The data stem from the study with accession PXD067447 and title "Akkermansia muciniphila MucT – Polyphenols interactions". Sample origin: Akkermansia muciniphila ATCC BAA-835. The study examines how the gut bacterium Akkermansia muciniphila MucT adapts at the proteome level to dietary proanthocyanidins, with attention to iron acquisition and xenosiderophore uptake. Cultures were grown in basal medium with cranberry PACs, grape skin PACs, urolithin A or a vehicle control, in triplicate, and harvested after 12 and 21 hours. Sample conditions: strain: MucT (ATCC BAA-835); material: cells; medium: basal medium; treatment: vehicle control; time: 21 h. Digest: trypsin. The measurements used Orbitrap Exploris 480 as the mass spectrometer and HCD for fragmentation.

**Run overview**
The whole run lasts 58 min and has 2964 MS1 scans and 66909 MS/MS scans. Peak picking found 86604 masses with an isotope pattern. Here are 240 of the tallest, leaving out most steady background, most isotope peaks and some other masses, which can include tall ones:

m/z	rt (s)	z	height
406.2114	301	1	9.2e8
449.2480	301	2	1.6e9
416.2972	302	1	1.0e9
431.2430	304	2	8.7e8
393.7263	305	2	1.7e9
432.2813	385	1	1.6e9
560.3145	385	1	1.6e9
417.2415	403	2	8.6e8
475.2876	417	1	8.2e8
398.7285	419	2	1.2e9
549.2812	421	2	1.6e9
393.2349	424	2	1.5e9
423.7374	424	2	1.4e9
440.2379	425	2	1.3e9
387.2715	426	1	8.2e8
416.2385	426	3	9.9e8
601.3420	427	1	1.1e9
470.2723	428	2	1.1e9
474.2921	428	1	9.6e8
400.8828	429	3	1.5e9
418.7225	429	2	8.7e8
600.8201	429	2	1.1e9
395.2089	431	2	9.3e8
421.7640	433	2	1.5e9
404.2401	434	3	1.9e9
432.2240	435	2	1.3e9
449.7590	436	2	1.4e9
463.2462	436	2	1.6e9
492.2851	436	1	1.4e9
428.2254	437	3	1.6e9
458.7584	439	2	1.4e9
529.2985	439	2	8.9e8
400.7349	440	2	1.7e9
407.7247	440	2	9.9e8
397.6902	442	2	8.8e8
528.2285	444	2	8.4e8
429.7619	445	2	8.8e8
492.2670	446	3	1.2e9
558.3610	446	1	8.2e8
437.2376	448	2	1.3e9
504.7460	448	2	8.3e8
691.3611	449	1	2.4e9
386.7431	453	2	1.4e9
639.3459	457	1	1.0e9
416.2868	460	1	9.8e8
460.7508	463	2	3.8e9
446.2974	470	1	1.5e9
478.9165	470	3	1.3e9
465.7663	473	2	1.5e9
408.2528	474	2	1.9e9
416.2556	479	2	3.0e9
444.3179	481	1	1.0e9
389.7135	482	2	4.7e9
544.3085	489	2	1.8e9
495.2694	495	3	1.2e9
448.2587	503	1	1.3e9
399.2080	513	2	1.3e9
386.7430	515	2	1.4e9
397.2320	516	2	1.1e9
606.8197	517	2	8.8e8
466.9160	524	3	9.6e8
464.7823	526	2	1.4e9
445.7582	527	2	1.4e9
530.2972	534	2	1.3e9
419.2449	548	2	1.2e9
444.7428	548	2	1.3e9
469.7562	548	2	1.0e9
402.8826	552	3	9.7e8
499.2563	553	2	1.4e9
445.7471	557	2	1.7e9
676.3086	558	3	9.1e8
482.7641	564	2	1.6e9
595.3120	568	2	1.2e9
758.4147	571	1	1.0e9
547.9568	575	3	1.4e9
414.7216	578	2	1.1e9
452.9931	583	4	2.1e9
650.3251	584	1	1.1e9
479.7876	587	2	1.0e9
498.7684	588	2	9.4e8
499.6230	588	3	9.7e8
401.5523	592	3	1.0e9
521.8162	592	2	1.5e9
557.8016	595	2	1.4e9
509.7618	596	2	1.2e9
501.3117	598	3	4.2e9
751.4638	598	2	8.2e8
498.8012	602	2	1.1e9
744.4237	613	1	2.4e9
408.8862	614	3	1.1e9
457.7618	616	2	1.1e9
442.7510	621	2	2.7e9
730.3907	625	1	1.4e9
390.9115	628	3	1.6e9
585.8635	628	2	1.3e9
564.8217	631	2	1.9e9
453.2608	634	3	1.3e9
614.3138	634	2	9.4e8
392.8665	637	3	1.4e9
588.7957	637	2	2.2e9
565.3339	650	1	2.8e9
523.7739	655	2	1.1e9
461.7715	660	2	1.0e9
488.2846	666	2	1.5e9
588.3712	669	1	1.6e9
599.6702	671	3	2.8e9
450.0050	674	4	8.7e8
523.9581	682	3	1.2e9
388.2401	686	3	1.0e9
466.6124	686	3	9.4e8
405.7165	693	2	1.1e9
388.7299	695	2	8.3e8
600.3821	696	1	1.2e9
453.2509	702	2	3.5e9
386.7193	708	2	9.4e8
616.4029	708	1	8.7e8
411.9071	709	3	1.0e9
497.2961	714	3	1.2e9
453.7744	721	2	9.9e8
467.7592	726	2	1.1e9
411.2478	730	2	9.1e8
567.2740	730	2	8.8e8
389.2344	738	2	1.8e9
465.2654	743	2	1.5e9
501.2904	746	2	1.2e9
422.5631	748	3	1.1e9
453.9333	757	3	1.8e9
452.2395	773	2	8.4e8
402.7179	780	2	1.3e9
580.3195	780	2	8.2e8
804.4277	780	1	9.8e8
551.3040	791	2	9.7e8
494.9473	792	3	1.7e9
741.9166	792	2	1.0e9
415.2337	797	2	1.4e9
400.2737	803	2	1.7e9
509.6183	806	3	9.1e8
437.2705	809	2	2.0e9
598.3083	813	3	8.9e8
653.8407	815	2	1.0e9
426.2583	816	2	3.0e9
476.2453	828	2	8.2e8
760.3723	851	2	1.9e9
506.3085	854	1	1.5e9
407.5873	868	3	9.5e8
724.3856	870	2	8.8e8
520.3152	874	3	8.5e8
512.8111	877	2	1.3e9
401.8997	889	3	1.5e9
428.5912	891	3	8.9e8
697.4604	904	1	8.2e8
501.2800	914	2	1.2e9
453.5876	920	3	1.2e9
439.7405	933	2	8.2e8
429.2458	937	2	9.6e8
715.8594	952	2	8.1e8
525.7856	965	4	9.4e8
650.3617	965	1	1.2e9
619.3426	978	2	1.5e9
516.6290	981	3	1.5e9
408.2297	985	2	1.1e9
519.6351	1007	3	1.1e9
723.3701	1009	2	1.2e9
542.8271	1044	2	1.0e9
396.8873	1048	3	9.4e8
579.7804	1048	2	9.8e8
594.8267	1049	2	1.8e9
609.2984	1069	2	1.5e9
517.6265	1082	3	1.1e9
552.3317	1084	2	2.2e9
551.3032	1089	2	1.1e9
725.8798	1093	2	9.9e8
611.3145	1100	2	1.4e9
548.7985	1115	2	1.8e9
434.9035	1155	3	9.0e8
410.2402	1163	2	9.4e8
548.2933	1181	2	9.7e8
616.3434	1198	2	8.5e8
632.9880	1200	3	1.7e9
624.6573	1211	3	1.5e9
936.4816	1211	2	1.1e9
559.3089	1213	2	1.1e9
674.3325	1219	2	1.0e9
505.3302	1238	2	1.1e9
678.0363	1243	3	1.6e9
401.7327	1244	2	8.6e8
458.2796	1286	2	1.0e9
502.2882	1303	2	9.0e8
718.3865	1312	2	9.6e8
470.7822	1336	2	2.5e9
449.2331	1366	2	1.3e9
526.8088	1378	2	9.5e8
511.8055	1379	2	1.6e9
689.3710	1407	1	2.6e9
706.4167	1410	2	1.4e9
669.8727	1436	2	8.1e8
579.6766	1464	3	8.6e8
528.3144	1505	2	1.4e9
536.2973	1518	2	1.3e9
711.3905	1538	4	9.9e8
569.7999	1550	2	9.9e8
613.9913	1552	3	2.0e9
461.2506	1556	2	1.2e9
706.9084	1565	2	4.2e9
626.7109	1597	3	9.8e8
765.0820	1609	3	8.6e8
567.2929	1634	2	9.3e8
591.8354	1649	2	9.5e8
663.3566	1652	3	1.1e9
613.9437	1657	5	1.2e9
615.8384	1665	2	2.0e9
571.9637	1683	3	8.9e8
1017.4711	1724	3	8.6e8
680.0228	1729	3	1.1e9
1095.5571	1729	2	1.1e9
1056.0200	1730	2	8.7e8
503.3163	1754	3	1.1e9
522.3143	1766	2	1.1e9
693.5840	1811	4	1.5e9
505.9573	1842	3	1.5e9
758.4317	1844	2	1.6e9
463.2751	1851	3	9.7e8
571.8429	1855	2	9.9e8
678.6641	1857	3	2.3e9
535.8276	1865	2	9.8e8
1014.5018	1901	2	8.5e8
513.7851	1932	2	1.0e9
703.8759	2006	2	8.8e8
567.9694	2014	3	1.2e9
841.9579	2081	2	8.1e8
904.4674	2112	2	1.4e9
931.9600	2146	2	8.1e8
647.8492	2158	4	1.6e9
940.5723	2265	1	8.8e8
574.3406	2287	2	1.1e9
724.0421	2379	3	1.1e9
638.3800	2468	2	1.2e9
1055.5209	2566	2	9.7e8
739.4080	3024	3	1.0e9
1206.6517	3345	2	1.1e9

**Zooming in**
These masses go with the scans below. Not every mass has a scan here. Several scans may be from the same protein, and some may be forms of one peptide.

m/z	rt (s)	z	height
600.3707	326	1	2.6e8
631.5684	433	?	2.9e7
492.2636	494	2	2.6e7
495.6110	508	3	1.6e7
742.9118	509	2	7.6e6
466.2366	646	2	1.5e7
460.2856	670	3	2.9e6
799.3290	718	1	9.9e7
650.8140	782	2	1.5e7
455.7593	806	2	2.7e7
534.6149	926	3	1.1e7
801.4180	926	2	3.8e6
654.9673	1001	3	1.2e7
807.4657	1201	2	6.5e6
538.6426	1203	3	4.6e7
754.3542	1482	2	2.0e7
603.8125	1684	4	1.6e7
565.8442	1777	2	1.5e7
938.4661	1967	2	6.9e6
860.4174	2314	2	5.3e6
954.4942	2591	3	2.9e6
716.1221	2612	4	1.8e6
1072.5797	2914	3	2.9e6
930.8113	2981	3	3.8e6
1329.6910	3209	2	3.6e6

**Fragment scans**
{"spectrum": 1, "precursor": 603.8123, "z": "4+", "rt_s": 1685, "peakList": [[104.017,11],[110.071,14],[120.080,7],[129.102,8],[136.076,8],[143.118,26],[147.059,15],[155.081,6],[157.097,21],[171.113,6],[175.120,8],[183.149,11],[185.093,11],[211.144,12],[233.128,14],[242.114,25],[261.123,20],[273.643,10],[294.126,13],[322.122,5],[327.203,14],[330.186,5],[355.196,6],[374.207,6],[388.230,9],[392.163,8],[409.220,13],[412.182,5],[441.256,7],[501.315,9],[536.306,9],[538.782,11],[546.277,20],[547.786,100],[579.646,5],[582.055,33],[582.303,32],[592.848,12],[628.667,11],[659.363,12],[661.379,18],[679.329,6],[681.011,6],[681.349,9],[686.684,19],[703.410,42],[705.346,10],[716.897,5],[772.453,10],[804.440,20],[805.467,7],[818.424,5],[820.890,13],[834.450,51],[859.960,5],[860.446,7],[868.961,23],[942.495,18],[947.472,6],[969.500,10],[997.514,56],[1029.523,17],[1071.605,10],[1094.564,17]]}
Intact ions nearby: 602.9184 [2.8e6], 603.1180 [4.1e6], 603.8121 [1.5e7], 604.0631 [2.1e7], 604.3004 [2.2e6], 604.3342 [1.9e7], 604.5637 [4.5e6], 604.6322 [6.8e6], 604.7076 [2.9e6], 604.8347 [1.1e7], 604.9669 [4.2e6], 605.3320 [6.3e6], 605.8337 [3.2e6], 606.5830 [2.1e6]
Candidate: unknown
Seems to contain ions of: IPYMTTIAAAR/2 at m/z 604.33, with 175.120 = y(1) | 211.144 = b(2) | 374.207 = b(3) | 388.230 = y(4) | 501.315 = y(5) | 703.410 = y(7) | 834.450 = y(8) | 997.514 = y(9) | 1094.564 = y(10)

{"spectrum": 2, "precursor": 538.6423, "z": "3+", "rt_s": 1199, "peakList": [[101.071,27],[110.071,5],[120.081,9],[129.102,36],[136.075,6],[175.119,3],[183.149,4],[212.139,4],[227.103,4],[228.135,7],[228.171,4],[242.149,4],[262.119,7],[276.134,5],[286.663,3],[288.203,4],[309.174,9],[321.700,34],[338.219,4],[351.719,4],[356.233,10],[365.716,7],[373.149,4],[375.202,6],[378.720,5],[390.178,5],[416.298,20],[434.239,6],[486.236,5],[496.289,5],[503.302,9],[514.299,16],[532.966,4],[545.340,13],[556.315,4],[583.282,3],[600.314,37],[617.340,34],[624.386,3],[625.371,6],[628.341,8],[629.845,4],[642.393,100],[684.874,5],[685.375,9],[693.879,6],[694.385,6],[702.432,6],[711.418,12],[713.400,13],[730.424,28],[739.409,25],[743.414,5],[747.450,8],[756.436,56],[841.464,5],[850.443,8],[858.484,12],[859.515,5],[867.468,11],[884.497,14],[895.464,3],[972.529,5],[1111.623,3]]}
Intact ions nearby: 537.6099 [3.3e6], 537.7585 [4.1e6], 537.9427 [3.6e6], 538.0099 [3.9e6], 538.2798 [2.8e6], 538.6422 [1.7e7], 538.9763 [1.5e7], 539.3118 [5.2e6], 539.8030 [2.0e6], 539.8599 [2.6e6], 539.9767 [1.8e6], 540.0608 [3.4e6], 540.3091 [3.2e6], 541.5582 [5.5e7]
Candidate: KVQFNLQNPELRK
Est. probability: 99%
Source protein: LamG domain-containing protein (Amuc_1989, B2UNT4)
Assignments: 101.071 = immonium Q | 120.081 = immonium F | 129.102 = y(1)-H2O | 227.103 = internal PE | 228.135 = internal VQ | 228.171 = b(2) | 242.149 = internal LQ | 262.119 = internal FN | 276.134 = internal QF | 309.174 = b(5)^2 | 321.700 = y(5)^2 | 338.219 = b(3)-H2O | 356.233 = b(3) | 365.716 = b(6)^2 | 375.202 = internal VQF | 378.720 = y(6)^2 | 390.178 = internal QFN | 416.298 = y(3) | 434.239 = y(7)-NH3^2 | 496.289 = internal PELR | 503.302 = b(4) | 532.966 = precursor-NH3^3 | 545.340 = y(4) | 556.315 = y(9)^2 | 600.314 = b(5)-NH3 | 617.340 = b(5) | 624.386 = y(5)-H2O | 625.371 = y(5)-NH3 | 629.845 = y(10)^2 | 642.393 = y(5) | 684.874 = y(11)-H2O^2 | 693.879 = y(11)^2 | 694.385 = y(11)^2 iso1 | 702.432 = a(6) | 713.400 = b(6)-NH3 | 730.424 = b(6) | 739.409 = y(6)-NH3 | 743.414 = y(12)^2 | 756.436 = y(6) | 841.464 = b(7)-NH3 | 858.484 = b(7) | 867.468 = y(7)-NH3 | 884.497 = y(7) | 972.529 = b(8) | 1111.623 = y(9)

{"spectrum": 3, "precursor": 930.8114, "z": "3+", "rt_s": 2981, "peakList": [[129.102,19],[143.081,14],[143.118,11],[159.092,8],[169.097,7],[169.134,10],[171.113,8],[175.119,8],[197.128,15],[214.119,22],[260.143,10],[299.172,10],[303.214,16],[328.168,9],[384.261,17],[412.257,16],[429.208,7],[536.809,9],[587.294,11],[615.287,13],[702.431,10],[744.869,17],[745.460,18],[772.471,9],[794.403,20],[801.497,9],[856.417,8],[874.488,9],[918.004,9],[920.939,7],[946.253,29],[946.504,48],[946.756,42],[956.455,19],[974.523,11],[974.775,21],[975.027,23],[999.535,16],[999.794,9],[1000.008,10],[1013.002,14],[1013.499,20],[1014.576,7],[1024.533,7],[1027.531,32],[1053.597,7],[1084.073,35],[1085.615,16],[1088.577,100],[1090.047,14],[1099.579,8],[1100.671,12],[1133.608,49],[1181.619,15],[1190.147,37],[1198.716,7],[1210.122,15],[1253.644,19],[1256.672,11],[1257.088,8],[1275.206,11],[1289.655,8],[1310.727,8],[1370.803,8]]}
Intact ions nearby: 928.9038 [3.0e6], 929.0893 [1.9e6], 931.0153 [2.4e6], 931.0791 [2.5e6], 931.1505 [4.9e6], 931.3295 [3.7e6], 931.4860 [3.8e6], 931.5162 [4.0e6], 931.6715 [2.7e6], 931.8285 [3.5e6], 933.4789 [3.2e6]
Candidate: AAAASGWPYEDLCEKIAELSLATPRK
Est. probability: 90%
Source protein: D-alanine--D-alanine ligase (ddl, B2UPW3)
Assignments: 129.102 = y(1)-H2O | 143.081 = b(2) | 159.092 = immonium W | 214.119 = b(3) | 303.214 = y(2) | 429.208 = b(6) | 587.294 = a(7) | 615.287 = b(7) | 772.471 = y(7) | 1014.576 = y(9) | 1085.615 = y(10) | 1088.577 = y(19)^2 | 1181.619 = y(20)^2 | 1198.716 = y(11) | 1210.122 = y(21)^2 | 1253.644 = y(22)^2

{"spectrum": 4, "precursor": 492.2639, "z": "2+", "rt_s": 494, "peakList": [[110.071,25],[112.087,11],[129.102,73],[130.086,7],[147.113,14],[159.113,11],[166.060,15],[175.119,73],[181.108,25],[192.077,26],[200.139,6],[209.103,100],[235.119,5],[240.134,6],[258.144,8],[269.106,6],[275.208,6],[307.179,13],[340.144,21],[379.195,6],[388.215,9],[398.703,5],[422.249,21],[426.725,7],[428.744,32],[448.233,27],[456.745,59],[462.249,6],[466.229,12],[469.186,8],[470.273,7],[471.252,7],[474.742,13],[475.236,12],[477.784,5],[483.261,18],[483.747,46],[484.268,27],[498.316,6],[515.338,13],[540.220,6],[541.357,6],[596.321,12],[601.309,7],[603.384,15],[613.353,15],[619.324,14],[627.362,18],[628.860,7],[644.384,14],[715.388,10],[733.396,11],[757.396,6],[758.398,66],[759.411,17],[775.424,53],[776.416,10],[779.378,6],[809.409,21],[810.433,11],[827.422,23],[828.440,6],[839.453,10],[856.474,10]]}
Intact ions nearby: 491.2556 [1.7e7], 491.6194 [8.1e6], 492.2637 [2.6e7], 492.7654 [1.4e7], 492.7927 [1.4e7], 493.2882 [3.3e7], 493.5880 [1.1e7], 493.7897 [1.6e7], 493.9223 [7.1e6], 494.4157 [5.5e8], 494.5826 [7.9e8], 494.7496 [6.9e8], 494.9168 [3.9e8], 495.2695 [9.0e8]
Candidate: AHMEALRR
Est. probability: 99%
Source protein: Ribonuclease HII (rnhB, B2UP22)
Assignments: 110.071 = immonium H | 112.087 = immonium R-NH3 | 175.119 = y(1) | 181.108 = a(2) | 209.103 = b(2) | 269.106 = internal HM | 340.144 = b(3) | 388.215 = y(6)^2 | 448.233 = y(7)-NH3^2 | 456.745 = y(7)^2 | 469.186 = b(4) | 470.273 = internal EALR | 483.261 = precursor-H2O^2 | 483.747 = precursor-NH3^2 | 498.316 = y(4)-NH3 | 515.338 = y(4) | 540.220 = b(5) | 627.362 = y(5)-NH3 | 644.384 = y(5) | 758.398 = y(6)-NH3 | 775.424 = y(6) | 809.409 = b(7)

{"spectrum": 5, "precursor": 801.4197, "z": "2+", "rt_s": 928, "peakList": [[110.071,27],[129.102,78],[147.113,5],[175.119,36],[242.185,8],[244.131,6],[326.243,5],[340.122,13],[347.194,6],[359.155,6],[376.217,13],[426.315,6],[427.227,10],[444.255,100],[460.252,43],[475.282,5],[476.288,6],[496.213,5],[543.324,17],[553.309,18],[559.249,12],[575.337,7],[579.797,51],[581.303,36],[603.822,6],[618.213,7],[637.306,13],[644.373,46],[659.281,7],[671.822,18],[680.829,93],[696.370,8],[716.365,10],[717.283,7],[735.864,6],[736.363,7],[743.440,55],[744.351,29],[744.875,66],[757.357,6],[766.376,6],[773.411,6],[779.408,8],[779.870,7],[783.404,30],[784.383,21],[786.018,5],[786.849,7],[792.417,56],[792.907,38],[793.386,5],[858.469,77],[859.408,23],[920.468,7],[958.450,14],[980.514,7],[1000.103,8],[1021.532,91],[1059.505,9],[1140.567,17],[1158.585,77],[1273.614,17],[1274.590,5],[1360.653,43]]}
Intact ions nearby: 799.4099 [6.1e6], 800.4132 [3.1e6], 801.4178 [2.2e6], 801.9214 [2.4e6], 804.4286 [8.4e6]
Candidate: IKSDHYDVTVPTAR
Est. probability: 99%
Source protein: LamG domain-containing protein (Amuc_1989, B2UNT4)
Assignments: 110.071 = immonium H | 175.119 = y(1) | 242.185 = b(2) | 340.122 = internal SDH | 444.255 = y(4) | 543.324 = y(5) | 553.309 = a(5) | 579.797 = b(10)^2 | 581.303 = b(5) | 637.306 = y(11)^2 | 644.373 = y(6) | 671.822 = y(12)-H2O^2 | 680.829 = y(12)^2 | 735.864 = y(13)-H2O^2 | 736.363 = y(13)-NH3^2 | 743.440 = y(7) | 744.875 = y(13)^2 | 792.417 = precursor-H2O^2 | 792.907 = precursor-NH3^2 | 858.469 = y(8) | 958.450 = b(8) | 1021.532 = y(9) | 1059.505 = b(9) | 1140.567 = b(10)-H2O | 1158.585 = b(10) | 1273.614 = y(11) | 1360.653 = y(12)

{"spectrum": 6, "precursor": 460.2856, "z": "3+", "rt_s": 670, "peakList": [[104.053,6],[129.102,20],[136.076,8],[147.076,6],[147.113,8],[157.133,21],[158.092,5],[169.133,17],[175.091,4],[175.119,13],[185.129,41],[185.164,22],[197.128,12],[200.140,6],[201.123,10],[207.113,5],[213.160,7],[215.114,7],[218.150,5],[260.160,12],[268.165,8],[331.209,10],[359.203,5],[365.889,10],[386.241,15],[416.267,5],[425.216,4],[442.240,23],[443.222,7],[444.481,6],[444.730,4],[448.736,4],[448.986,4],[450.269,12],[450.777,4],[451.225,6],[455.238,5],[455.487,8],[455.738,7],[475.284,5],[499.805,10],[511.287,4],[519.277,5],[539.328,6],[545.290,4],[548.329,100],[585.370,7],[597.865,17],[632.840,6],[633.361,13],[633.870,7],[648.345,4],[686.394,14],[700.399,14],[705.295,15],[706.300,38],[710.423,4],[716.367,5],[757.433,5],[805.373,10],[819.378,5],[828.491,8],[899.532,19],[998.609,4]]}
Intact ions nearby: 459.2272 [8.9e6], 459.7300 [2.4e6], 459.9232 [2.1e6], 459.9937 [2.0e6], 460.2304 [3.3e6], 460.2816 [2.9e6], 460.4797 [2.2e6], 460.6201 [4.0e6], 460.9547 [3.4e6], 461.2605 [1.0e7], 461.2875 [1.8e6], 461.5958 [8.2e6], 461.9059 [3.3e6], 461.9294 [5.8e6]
Candidate: LAVPVAKDAKPAAK
Est. probability: 99%
Source protein: Uncharacterized protein (Amuc_0222, B2UMB6)
Assignments: 129.102 = y(1)-H2O | 147.113 = y(1) | 157.133 = a(2) | 169.133 = internal VP-CO | 185.129 = b(2) | 197.128 = internal VP | 200.140 = y(2)-H2O | 201.123 = y(2)-NH3 | 218.150 = y(2) | 268.165 = internal AVP | 365.889 = y(11)^3 | 386.241 = y(4) | 450.269 = y(9)^2 | 499.805 = y(10)^2 | 511.287 = internal PVAKD | 539.328 = y(11)-H2O^2 | 548.329 = y(11)^2 | 585.370 = y(6) | 597.865 = y(12)^2 | 700.399 = y(7) | 828.491 = y(8) | 899.532 = y(9) | 998.609 = y(10)

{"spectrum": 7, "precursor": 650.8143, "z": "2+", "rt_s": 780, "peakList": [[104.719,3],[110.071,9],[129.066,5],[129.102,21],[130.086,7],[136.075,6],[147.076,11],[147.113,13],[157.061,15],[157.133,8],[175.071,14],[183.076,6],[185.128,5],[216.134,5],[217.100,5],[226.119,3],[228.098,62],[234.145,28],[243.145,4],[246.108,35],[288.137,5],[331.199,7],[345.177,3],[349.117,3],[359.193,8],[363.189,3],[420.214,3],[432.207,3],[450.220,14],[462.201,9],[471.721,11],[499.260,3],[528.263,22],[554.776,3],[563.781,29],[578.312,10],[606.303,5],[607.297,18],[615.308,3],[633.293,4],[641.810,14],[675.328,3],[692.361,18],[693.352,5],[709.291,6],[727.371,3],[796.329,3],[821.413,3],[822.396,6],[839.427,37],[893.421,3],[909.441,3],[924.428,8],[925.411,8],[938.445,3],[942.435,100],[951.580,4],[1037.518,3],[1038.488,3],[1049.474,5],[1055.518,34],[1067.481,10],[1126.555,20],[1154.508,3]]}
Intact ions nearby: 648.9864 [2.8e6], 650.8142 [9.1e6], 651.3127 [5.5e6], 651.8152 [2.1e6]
Candidate: SSALCFNKSESK
Est. probability: 99%
Source protein: D-alanine--D-alanine ligase (ddl, B2UPW3)
Assignments: 129.102 = y(1)-H2O | 130.086 = y(1)-NH3 | 147.076 = a(2) | 147.113 = y(1) | 157.061 = b(2)-H2O | 157.133 = internal AL-CO | 175.071 = b(2) | 185.128 = internal AL | 216.134 = y(2)-H2O | 217.100 = internal LC | 228.098 = b(3)-H2O | 234.145 = y(2) | 243.145 = internal NK | 246.108 = b(3) | 288.137 = internal ALC | 331.199 = a(4) | 345.177 = y(3)-H2O | 359.193 = b(4) | 363.189 = y(3) | 420.214 = y(7)^2 | 432.207 = y(4)-H2O | 450.220 = y(4) | 462.201 = b(5) | 471.721 = y(8)^2 | 528.263 = y(9)^2 | 554.776 = y(10)-H2O^2 | 563.781 = y(10)^2 | 578.312 = y(5) | 607.297 = y(11)^2 | 641.810 = precursor-H2O^2 | 675.328 = y(6)-NH3 | 692.361 = y(6) | 821.413 = y(7)-H2O | 822.396 = y(7)-NH3 | 839.427 = y(7) | 924.428 = y(8)-H2O | 925.411 = y(8)-NH3 | 938.445 = b(9) | 942.435 = y(8) | 1038.488 = y(9)-NH3 | 1049.474 = b(10)-H2O | 1055.518 = y(9) | 1067.481 = b(10) | 1126.555 = y(10) | 1154.508 = b(11)

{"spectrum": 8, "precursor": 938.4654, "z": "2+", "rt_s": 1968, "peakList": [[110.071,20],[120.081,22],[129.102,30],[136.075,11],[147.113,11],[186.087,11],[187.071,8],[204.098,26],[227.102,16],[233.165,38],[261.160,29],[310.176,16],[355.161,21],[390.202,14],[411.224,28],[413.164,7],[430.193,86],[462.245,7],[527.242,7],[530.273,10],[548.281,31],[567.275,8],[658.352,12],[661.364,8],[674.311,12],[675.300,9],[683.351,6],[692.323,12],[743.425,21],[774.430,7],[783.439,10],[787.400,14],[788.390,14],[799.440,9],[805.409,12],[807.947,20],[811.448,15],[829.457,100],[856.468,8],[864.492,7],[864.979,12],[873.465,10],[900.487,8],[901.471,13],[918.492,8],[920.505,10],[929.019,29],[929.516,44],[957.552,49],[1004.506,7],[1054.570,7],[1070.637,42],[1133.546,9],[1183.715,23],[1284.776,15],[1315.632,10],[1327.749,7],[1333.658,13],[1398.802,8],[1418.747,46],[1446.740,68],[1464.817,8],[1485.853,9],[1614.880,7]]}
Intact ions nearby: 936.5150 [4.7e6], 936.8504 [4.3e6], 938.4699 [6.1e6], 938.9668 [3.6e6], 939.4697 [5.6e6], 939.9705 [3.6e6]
Candidate: RSFAPVSQMELSIPEQG
Est. probability: 90%
Source protein: Ribonuclease HII (rnhB, B2UP22)
Assignments: 120.081 = immonium F | 186.087 = y(2)-H2O | 187.071 = y(2)-NH3 | 204.098 = y(2) | 355.161 = internal PEQ | 413.164 = y(4)-NH3 | 430.193 = y(4) | 462.245 = b(4) | 567.275 = b(10)^2 | 873.465 = b(8) | 1004.506 = b(9) | 1133.546 = b(10) | 1333.658 = b(12) | 1418.747 = a(13) | 1446.740 = b(13)

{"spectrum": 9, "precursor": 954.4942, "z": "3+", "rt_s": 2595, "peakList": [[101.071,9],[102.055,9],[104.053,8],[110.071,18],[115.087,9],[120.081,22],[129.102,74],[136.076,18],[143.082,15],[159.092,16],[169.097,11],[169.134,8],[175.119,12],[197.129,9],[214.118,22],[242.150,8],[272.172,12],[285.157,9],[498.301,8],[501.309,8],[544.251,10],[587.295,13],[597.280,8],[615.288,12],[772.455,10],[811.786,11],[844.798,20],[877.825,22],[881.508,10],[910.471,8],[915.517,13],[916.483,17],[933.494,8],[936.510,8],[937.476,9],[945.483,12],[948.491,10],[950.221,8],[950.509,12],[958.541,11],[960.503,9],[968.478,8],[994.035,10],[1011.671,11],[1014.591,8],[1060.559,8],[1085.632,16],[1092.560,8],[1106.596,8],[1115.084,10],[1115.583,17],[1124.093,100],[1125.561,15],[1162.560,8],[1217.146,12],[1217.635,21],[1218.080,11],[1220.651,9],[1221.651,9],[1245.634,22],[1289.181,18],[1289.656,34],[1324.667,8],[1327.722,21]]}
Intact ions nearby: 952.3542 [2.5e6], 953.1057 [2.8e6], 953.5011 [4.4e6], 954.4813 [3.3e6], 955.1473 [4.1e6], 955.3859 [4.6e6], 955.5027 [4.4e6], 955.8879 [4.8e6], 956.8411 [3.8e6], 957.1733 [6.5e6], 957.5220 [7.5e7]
Candidate: AAAASGWPYEDLC(pam)EKIAELSLATPRK
Est. probability: 35%
Other candidates: none of these [65%]
Source protein: D-alanine--D-alanine ligase (ddl, B2UPW3), if the peptide is right
Assignments: 102.055 = immonium E | 115.087 = a(2) | 129.102 = y(1)-H2O | 136.076 = immonium Y | 143.082 = b(2) | 159.092 = immonium W | 214.118 = b(3) | 285.157 = b(4) | 501.309 = y(4) | 587.295 = a(7) | 597.280 = b(7)-H2O | 615.288 = b(7) | 772.455 = y(7) | 948.491 = precursor-H2O^3 | 994.035 = y(17)^2 | 1014.591 = y(9) | 1085.632 = y(10) | 1115.084 = y(19)-H2O^2 | 1115.583 = y(19)-NH3^2 | 1124.093 = y(19)^2 | 1217.146 = y(20)^2 | 1245.634 = y(21)^2 | 1324.667 = y(23)^2

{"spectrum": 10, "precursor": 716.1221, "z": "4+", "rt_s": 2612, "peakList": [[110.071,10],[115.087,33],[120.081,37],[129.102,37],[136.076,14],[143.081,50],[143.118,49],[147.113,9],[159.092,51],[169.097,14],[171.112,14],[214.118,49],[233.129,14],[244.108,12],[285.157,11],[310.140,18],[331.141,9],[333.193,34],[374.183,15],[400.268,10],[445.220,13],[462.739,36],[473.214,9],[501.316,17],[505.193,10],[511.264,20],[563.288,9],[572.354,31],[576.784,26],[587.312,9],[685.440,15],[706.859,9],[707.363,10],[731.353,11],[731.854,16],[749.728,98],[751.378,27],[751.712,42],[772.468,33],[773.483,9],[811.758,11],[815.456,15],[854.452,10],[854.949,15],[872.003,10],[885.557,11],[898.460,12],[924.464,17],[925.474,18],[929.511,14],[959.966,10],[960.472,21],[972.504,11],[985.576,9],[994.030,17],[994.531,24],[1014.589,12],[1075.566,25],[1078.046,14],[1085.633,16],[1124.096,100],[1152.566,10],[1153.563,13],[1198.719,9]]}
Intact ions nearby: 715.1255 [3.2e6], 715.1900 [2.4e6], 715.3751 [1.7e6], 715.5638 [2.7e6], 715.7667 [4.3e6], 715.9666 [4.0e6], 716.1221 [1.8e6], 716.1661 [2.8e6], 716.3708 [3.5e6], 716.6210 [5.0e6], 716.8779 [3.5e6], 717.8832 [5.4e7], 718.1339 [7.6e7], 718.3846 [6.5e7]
Relative to scan 3, the neutral mass is about 71.05 Da heavier. Recurring here: that scan's b(2), b(3), y(7), y(9), y(10) and y(11). Shifted by that mass, divided by the ion's charge: scan 3's y(19)^2 to 1124.096.
Candidate: AAAASGWPYEDLC(pam)EKIAELSLATPRK
Est. probability: 75%
Other candidates: none of these [25%]
Source protein: D-alanine--D-alanine ligase (ddl, B2UPW3), if the peptide is right
Assignments: 115.087 = a(2) | 129.102 = y(1)-H2O | 136.076 = immonium Y | 143.081 = b(2) | 147.113 = y(1) | 159.092 = immonium W | 214.118 = b(3) | 244.108 = internal GW | 285.157 = b(4) | 331.141 = internal SGW | 400.268 = y(3) | 501.316 = y(4) | 505.193 = internal PYED | 572.354 = y(5) | 685.440 = y(6) | 749.728 = y(19)^3 | 772.468 = y(7) | 811.758 = y(20)^3 | 815.456 = y(14)^2 | 872.003 = y(15)^2 | 885.557 = y(8) | 929.511 = y(16)^2 | 994.030 = y(17)^2 | 994.531 = y(17)^2 iso1 | 1014.589 = y(9) | 1075.566 = y(18)^2 | 1085.633 = y(10) | 1124.096 = y(19)^2 | 1198.719 = y(11)

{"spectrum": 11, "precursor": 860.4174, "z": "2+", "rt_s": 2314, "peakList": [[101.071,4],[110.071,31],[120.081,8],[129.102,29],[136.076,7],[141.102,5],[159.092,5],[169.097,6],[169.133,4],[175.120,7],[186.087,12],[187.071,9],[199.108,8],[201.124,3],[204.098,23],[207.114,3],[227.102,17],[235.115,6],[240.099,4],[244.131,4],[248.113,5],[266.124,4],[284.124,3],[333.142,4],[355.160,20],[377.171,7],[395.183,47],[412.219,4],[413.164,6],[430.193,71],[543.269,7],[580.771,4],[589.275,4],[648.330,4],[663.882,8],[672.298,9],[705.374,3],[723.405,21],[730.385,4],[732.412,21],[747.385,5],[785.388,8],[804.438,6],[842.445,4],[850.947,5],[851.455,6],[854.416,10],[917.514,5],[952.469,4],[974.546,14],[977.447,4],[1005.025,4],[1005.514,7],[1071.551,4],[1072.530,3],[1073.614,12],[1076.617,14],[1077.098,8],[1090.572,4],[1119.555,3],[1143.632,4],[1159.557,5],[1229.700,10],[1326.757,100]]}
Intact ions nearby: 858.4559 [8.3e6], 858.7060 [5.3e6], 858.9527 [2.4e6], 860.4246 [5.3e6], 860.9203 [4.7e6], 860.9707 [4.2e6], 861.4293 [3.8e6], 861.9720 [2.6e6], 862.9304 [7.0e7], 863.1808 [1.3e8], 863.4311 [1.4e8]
Relative to scan 8, the neutral mass is about 156.10 Da lighter. Shared peaks include that scan's y(2) and y(4). Moved by the same mass: that scan's b(10) to 977.447 (b(9) here).
Candidate: SFAPVSQMELSIPEQG
Est. probability: 90%
Source protein: Ribonuclease HII (rnhB, B2UP22)
Assignments: 101.071 = immonium Q | 120.081 = immonium F | 186.087 = y(2)-H2O | 187.071 = y(2)-NH3 | 204.098 = y(2) | 207.114 = a(2) | 333.142 = y(3) | 355.160 = internal PEQ | 412.219 = internal PVSQ | 413.164 = y(4)-NH3 | 430.193 = y(4) | 543.269 = y(5) | 672.298 = internal PVSQME | 854.416 = y(8)-H2O | 977.447 = b(9) | 1072.530 = b(10)-H2O | 1159.557 = b(11)-H2O
Likely interfering peptide: AWHPGVVGIVASQLMR/2 at m/z 860.97, with 175.120 = y(1) | 395.183 = b(3) | 648.330 = b(6) | 705.374 = y(6) | 804.438 = y(7) | 974.546 = y(9) | 1073.614 = y(10) | 1229.700 = y(12) | 1326.757 = y(13)

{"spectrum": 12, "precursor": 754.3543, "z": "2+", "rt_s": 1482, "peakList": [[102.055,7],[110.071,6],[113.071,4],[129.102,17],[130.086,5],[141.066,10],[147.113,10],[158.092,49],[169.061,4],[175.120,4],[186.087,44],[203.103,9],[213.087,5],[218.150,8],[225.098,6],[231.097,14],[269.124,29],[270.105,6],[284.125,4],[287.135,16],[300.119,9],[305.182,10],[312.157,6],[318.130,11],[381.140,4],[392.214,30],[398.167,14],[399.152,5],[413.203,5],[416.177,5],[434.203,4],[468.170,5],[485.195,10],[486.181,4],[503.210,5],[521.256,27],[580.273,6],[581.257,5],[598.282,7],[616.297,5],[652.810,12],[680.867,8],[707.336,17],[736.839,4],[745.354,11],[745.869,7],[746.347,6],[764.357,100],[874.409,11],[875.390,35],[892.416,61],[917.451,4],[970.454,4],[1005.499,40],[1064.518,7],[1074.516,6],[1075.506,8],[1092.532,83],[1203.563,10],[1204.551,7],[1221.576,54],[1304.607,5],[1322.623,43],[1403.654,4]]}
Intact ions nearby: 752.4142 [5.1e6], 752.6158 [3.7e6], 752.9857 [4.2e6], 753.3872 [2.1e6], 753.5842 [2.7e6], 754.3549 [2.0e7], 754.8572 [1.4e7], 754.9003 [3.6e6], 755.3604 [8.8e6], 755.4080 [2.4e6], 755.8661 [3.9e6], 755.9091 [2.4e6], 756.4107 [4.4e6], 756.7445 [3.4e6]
Candidate: NATESLQGWESSAK
Est. probability: 99%
Source protein: LamG domain-containing protein (Amuc_1989, B2UNT4)
Assignments: 102.055 = immonium E | 129.102 = y(1)-H2O | 130.086 = y(1)-NH3 | 147.113 = y(1) | 158.092 = a(2) | 169.061 = b(2)-NH3 | 186.087 = b(2) | 203.103 = internal TE-CO | 213.087 = internal TE-H2O | 218.150 = y(2) | 231.097 = internal TE | 269.124 = b(3)-H2O | 270.105 = b(3)-NH3 | 287.135 = b(3) | 300.119 = internal TES-H2O | 305.182 = y(3) | 318.130 = internal TES | 392.214 = y(4) | 398.167 = b(4)-H2O | 399.152 = b(4)-NH3 | 416.177 = b(4) | 485.195 = b(5)-H2O | 486.181 = b(5)-NH3 | 503.210 = b(5) | 521.256 = y(5) | 598.282 = b(6)-H2O | 616.297 = b(6) | 652.810 = y(12)-H2O^2 | 707.336 = y(6) | 745.354 = precursor-H2O^2 | 746.347 = y(7)-H2O | 764.357 = y(7) | 874.409 = y(8)-H2O | 875.390 = y(8)-NH3 | 892.416 = y(8) | 1005.499 = y(9) | 1074.516 = y(10)-H2O | 1075.506 = y(10)-NH3 | 1092.532 = y(10) | 1203.563 = y(11)-H2O | 1204.551 = y(11)-NH3 | 1221.576 = y(11) | 1304.607 = y(12)-H2O | 1322.623 = y(12)

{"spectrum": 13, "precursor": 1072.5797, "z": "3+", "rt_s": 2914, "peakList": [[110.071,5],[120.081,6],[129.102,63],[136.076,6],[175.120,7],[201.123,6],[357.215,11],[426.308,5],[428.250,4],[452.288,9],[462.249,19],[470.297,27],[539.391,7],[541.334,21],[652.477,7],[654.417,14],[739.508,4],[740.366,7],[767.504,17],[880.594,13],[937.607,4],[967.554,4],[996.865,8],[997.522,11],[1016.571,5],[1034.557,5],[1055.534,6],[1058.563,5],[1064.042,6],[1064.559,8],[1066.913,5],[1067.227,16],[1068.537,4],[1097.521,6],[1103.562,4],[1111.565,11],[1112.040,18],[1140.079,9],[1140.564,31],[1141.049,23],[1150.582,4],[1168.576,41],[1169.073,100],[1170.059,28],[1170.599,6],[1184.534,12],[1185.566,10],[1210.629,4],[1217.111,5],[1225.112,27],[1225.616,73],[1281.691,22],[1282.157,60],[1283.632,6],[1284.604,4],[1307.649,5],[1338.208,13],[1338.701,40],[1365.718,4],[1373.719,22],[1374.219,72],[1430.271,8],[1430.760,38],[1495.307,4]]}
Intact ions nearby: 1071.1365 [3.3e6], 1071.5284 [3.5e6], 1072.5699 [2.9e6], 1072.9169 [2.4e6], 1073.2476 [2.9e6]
Candidate: DLKIALLLGGPGAEREVSLVSGNSVYDALCR
Est. probability: 90%
Source protein: D-alanine--D-alanine ligase (ddl, B2UPW3)
Assignments: 136.076 = immonium Y | 175.120 = y(1) | 201.123 = a(2) | 357.215 = b(3) | 426.308 = internal LKIA | 452.288 = b(4)-H2O | 462.249 = y(4) | 470.297 = b(4) | 541.334 = b(5) | 654.417 = b(6) | 739.508 = a(7) | 767.504 = b(7) | 880.594 = b(8) | 937.607 = b(9) | 1066.913 = precursor-NH3^3 | 1097.521 = y(10) | 1111.565 = y(21)^2 | 1140.079 = y(22)^2 | 1168.576 = y(23)^2 | 1169.073 = y(23)^2 iso1 | 1184.534 = y(11) | 1225.112 = y(24)^2 | 1225.616 = y(24)^2 iso1 | 1338.208 = y(26)^2 | 1338.701 = y(26)^2 iso1 | 1373.719 = y(27)^2 | 1430.271 = y(28)^2

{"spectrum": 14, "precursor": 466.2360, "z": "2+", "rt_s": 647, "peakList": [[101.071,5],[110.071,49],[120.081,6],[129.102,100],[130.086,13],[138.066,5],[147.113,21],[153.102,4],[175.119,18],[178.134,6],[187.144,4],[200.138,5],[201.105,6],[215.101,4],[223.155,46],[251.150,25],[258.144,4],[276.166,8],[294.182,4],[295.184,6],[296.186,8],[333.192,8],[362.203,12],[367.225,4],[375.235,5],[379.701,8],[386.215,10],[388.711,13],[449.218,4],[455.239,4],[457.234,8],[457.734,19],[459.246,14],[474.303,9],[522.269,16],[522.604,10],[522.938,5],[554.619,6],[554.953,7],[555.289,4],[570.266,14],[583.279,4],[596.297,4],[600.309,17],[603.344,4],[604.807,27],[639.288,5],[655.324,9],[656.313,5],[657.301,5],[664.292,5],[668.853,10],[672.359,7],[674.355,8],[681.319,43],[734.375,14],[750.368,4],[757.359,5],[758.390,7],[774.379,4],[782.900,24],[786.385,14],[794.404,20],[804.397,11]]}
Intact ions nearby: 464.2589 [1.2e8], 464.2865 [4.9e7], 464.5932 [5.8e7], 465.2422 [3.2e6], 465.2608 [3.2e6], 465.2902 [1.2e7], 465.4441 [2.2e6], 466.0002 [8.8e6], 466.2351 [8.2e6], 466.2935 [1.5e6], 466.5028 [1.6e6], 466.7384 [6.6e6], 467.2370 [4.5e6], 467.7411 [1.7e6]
Candidate: HIGFDSQK
Est. probability: 99%
Source protein: LamG domain-containing protein (Amuc_1989, B2UNT4)
Assignments: 101.071 = immonium Q | 110.071 = immonium H | 120.081 = immonium F | 129.102 = y(1)-H2O | 130.086 = y(1)-NH3 | 147.113 = y(1) | 223.155 = a(2) | 251.150 = b(2) | 258.144 = y(2)-NH3 | 362.203 = y(3) | 455.239 = b(4) | 457.234 = precursor-H2O^2 | 570.266 = b(5) | 639.288 = b(6)-H2O | 657.301 = b(6) | 664.292 = y(6)-NH3 | 681.319 = y(6) | 794.404 = y(7)

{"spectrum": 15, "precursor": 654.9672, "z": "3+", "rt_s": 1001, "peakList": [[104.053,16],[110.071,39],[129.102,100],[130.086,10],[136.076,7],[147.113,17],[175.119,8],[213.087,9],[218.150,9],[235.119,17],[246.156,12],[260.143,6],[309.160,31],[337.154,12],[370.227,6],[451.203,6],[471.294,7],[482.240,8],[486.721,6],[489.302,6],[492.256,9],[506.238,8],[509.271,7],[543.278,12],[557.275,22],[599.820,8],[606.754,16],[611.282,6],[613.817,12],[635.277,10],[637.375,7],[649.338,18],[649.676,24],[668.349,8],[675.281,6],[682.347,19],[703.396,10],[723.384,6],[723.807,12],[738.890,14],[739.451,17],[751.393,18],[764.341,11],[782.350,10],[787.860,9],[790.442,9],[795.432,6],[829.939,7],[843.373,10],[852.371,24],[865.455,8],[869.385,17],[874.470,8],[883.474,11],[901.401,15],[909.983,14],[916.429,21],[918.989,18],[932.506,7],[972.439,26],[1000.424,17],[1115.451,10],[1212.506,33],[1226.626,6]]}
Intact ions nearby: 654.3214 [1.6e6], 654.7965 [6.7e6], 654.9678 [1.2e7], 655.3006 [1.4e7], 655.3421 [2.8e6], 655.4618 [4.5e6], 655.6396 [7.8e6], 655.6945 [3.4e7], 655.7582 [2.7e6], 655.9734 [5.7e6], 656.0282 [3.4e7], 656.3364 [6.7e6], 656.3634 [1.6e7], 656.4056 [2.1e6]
Candidate: MKEKPHPDMSFEMEAR
Est. probability: 99%
Source protein: Ribonuclease HII (rnhB, B2UP22)
Assignments: 104.053 = immonium M | 110.071 = immonium H | 175.119 = y(1) | 246.156 = y(2) | 260.143 = b(2) | 482.240 = b(8)^2 | 492.256 = internal EKPH | 506.238 = y(4) | 606.754 = y(10)^2 | 635.277 = y(5) | 675.281 = y(11)^2 | 723.807 = y(12)^2 | 751.393 = b(6) | 764.341 = y(6)-H2O | 782.350 = y(6) | 787.860 = y(13)^2 | 843.373 = y(14)-H2O^2 | 852.371 = y(14)^2 | 869.385 = y(7) | 916.429 = y(15)^2 | 1000.424 = y(8) | 1115.451 = y(9) | 1212.506 = y(10)

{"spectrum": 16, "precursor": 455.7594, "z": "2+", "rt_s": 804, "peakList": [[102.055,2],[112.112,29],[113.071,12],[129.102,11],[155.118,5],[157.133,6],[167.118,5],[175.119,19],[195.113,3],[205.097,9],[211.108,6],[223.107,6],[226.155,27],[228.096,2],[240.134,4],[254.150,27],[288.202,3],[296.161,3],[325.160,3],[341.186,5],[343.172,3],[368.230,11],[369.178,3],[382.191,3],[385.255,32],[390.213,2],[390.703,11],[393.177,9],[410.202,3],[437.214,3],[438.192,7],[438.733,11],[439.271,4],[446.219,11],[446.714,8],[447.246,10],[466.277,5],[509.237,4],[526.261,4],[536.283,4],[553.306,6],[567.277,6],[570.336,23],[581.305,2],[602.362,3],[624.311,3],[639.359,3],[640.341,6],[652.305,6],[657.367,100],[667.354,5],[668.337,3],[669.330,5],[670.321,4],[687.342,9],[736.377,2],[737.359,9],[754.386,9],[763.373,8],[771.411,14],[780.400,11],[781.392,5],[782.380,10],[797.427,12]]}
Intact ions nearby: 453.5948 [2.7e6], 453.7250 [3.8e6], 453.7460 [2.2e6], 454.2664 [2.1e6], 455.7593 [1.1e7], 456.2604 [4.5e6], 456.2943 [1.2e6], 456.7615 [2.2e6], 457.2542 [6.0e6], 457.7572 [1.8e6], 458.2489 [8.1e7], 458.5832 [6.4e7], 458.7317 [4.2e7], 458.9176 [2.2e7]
Candidate: (+26)-LNSNAPIR
Est. probability: 70%
Other candidates: none of these [30%]
Source protein: Uncharacterized protein (Amuc_0222, B2UMB6), if the peptide is right
Assignments: 112.112 = a(1) | 175.119 = y(1) | 226.155 = a(2) | 254.150 = b(2) | 288.202 = y(2) | 341.186 = b(3) | 368.230 = y(3)-NH3 | 385.255 = y(3) | 437.214 = b(4)-H2O | 447.246 = precursor-NH3^2 | 509.237 = b(5)-NH3 | 526.261 = b(5) | 553.306 = y(5)-NH3 | 570.336 = y(5) | 639.359 = y(6)-H2O | 640.341 = y(6)-NH3 | 657.367 = y(6) | 754.386 = y(7)-NH3 | 771.411 = y(7)

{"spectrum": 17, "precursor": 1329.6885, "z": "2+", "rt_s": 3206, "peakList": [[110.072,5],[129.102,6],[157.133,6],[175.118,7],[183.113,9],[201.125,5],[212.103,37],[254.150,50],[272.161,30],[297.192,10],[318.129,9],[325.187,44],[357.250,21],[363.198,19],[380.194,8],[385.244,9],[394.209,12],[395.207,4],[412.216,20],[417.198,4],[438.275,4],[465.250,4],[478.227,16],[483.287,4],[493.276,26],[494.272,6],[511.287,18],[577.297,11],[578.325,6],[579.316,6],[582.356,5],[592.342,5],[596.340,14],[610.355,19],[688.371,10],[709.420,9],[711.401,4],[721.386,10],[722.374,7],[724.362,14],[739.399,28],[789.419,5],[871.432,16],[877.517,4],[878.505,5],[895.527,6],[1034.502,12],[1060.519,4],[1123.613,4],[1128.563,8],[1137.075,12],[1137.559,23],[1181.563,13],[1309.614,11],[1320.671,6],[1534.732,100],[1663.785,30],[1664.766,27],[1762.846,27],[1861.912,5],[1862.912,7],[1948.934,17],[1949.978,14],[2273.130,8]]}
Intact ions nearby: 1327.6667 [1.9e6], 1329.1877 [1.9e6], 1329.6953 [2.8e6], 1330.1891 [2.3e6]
Candidate: unknown

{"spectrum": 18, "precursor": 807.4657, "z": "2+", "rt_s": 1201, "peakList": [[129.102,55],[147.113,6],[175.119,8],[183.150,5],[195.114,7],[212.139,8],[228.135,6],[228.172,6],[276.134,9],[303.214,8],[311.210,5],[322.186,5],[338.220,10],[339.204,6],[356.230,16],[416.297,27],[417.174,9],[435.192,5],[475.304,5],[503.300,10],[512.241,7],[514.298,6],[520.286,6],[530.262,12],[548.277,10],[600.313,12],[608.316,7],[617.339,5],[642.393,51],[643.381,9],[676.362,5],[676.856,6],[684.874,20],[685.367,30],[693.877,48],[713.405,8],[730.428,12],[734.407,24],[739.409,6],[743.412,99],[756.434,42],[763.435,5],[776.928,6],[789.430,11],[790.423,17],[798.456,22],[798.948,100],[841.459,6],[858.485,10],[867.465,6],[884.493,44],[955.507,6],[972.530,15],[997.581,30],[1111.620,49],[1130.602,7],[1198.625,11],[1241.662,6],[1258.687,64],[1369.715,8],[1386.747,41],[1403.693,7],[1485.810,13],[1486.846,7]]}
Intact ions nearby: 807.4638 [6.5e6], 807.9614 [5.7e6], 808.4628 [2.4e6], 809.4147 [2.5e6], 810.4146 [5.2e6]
The same neutral mass as scan 2, at another charge and at about the same time. Shared peaks include that scan's b(8), y(3), y(5), y(6), y(7), y(9), y(11)^2 and y(12)^2.
Candidate: KVQFNLQNPELRK
Est. probability: 90%
Source protein: LamG domain-containing protein (Amuc_1989, B2UNT4)
Assignments: 129.102 = y(1)-H2O | 147.113 = y(1) | 228.135 = internal VQ | 228.172 = b(2) | 276.134 = internal QF | 303.214 = y(2) | 338.220 = b(3)-H2O | 339.204 = b(3)-NH3 | 356.230 = b(3) | 416.297 = y(3) | 475.304 = a(4) | 503.300 = b(4) | 600.313 = b(5)-NH3 | 617.339 = b(5) | 642.393 = y(5) | 684.874 = y(11)-H2O^2 | 685.367 = y(11)-NH3^2 | 693.877 = y(11)^2 | 713.405 = b(6)-NH3 | 730.428 = b(6) | 734.407 = b(12)^2 | 739.409 = y(6)-NH3 | 743.412 = y(12)^2 | 756.434 = y(6) | 798.456 = precursor-H2O^2 | 798.948 = precursor-NH3^2 | 841.459 = b(7)-NH3 | 858.485 = b(7) | 867.465 = y(7)-NH3 | 884.493 = y(7) | 955.507 = b(8)-NH3 | 972.530 = b(8) | 997.581 = y(8) | 1111.620 = y(9) | 1198.625 = b(10) | 1241.662 = y(10)-NH3 | 1258.687 = y(10) | 1369.715 = y(11)-NH3 | 1386.747 = y(11) | 1485.810 = y(12)

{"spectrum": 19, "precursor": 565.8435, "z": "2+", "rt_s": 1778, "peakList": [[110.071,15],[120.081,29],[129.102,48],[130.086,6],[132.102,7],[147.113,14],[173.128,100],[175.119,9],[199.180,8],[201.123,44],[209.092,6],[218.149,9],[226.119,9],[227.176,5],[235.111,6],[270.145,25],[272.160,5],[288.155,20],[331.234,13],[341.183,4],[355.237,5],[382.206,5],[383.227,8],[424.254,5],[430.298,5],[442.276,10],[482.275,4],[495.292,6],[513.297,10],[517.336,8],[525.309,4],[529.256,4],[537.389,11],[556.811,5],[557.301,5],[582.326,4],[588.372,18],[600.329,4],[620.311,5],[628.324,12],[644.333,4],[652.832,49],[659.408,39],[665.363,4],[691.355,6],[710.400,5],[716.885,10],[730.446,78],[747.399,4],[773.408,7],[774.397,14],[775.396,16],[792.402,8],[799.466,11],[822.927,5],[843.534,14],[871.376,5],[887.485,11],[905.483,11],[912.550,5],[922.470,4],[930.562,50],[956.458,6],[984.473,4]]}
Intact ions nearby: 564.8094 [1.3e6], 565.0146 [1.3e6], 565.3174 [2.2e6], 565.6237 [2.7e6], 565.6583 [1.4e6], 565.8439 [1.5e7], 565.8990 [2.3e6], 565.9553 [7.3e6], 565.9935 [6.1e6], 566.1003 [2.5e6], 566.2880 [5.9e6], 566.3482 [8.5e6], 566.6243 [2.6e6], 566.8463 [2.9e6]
Candidate: SLSIAAASVLAK
Est. probability: 99%
Source protein: Ribonuclease HII (rnhB, B2UP22)
Assignments: 129.102 = y(1)-H2O | 130.086 = y(1)-NH3 | 147.113 = y(1) | 173.128 = a(2) | 201.123 = b(2) | 218.149 = y(2) | 270.145 = b(3)-H2O | 272.160 = internal SIA | 288.155 = b(3) | 331.234 = y(3) | 383.227 = b(4)-H2O | 430.298 = y(4) | 517.336 = y(5) | 588.372 = y(6) | 659.408 = y(7) | 730.446 = y(8) | 843.534 = y(9) | 912.550 = y(10)-H2O | 930.562 = y(10)

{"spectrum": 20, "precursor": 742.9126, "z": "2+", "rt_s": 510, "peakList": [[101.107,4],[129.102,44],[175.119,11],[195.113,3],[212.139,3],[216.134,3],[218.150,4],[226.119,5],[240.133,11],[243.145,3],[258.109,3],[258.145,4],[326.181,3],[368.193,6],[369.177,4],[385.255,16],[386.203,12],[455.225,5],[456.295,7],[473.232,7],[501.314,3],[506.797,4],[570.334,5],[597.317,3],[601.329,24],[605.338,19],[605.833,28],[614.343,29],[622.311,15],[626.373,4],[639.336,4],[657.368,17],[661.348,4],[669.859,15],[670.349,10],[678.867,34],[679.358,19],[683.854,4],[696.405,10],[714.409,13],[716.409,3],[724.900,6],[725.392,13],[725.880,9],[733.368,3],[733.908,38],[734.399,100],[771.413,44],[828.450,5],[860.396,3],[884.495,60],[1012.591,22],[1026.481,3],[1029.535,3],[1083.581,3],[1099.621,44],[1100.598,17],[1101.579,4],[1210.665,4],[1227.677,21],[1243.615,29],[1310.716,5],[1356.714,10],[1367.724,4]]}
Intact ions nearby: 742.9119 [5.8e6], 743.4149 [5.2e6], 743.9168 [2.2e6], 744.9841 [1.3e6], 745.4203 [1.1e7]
Candidate: KEQSKLNSNAPIR
Est. probability: 99%
Source protein: Uncharacterized protein (Amuc_0222, B2UMB6)
Assignments: 101.107 = a(1) | 175.119 = y(1) | 216.134 = internal SK | 240.133 = b(2)-H2O | 258.109 = internal EQ | 258.145 = b(2) | 368.193 = b(3)-H2O | 369.177 = b(3)-NH3 | 385.255 = y(3) | 386.203 = b(3) | 455.225 = b(4)-H2O | 456.295 = y(4) | 473.232 = b(4) | 506.797 = y(9)^2 | 570.334 = y(5) | 601.329 = b(5) | 605.338 = y(11)-H2O^2 | 605.833 = y(11)-NH3^2 | 614.343 = y(11)^2 | 657.368 = y(6) | 669.859 = y(12)-H2O^2 | 670.349 = y(12)-NH3^2 | 678.867 = y(12)^2 | 696.405 = b(6)-H2O | 714.409 = b(6) | 733.908 = precursor-H2O^2 | 734.399 = precursor-NH3^2 | 771.413 = y(7) | 828.450 = b(7) | 884.495 = y(8) | 1012.591 = y(9) | 1029.535 = b(9) | 1099.621 = y(10) | 1210.665 = y(11)-NH3 | 1227.677 = y(11) | 1310.716 = b(12) | 1356.714 = y(12)

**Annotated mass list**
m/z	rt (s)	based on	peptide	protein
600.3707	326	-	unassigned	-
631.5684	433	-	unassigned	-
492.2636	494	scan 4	AHMEALRR	rnhB
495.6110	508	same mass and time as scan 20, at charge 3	KEQSKLNSNAPIR	Uncharacterized protein (B2UMB6)
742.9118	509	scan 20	KEQSKLNSNAPIR	Uncharacterized protein (B2UMB6)
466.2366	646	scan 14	HIGFDSQK	LamG domain-containing protein (B2UNT4)
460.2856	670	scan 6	LAVPVAKDAKPAAK	Uncharacterized protein (B2UMB6)
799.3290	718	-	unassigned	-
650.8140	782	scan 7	SSALCFNKSESK	ddl
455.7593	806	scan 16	(+26)-LNSNAPIR (uncertain)	Uncharacterized protein (B2UMB6), if the peptide is right
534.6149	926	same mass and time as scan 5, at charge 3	IKSDHYDVTVPTAR	LamG domain-containing protein (B2UNT4)
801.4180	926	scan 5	IKSDHYDVTVPTAR	LamG domain-containing protein (B2UNT4)
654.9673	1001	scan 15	MKEKPHPDMSFEMEAR	rnhB
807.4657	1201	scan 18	KVQFNLQNPELRK	LamG domain-containing protein (B2UNT4)
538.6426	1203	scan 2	KVQFNLQNPELRK	LamG domain-containing protein (B2UNT4)
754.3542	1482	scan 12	NATESLQGWESSAK	LamG domain-containing protein (B2UNT4)
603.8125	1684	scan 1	unassigned	-
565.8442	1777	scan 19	SLSIAAASVLAK	rnhB
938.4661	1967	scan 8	RSFAPVSQMELSIPEQG	rnhB
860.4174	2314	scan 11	SFAPVSQMELSIPEQG	rnhB
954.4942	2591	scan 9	AAAASGWPYEDLC(pam)EKIAELSLATPRK (only a guess)	ddl, if the peptide is right
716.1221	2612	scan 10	AAAASGWPYEDLC(pam)EKIAELSLATPRK (uncertain)	ddl, if the peptide is right
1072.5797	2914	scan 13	DLKIALLLGGPGAEREVSLVSGNSVYDALCR	ddl
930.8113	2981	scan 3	AAAASGWPYEDLCEKIAELSLATPRK	ddl
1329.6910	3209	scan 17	unassigned	-

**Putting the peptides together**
- Scans 2, 5, 12, 14 and 18: 4 peptides of LamG domain-containing protein (Amuc_1989, B2UNT4). These scans cover residues 124-131, 136-149, 379-392 and 454-466 of its 475 residues.
- Scans 3, 7 and 13: 3 peptides of D-alanine--D-alanine ligase (ddl, B2UPW3). These scans cover residues 7-37, 94-105 and 286-311 of its 311 residues. Scans 9 and 10 may belong here too.
- Scans 4, 8, 11, 15 and 19: 5 peptides of Ribonuclease HII (rnhB, B2UP22). These scans cover residues 1-16, 142-153, 182-189 and 198-214 of its 214 residues.
- Scans 6 and 20: 2 peptides of Uncharacterized protein (Amuc_0222, B2UMB6). These scans cover residues 22-48 of its 90 residues. Scan 16 may belong here too.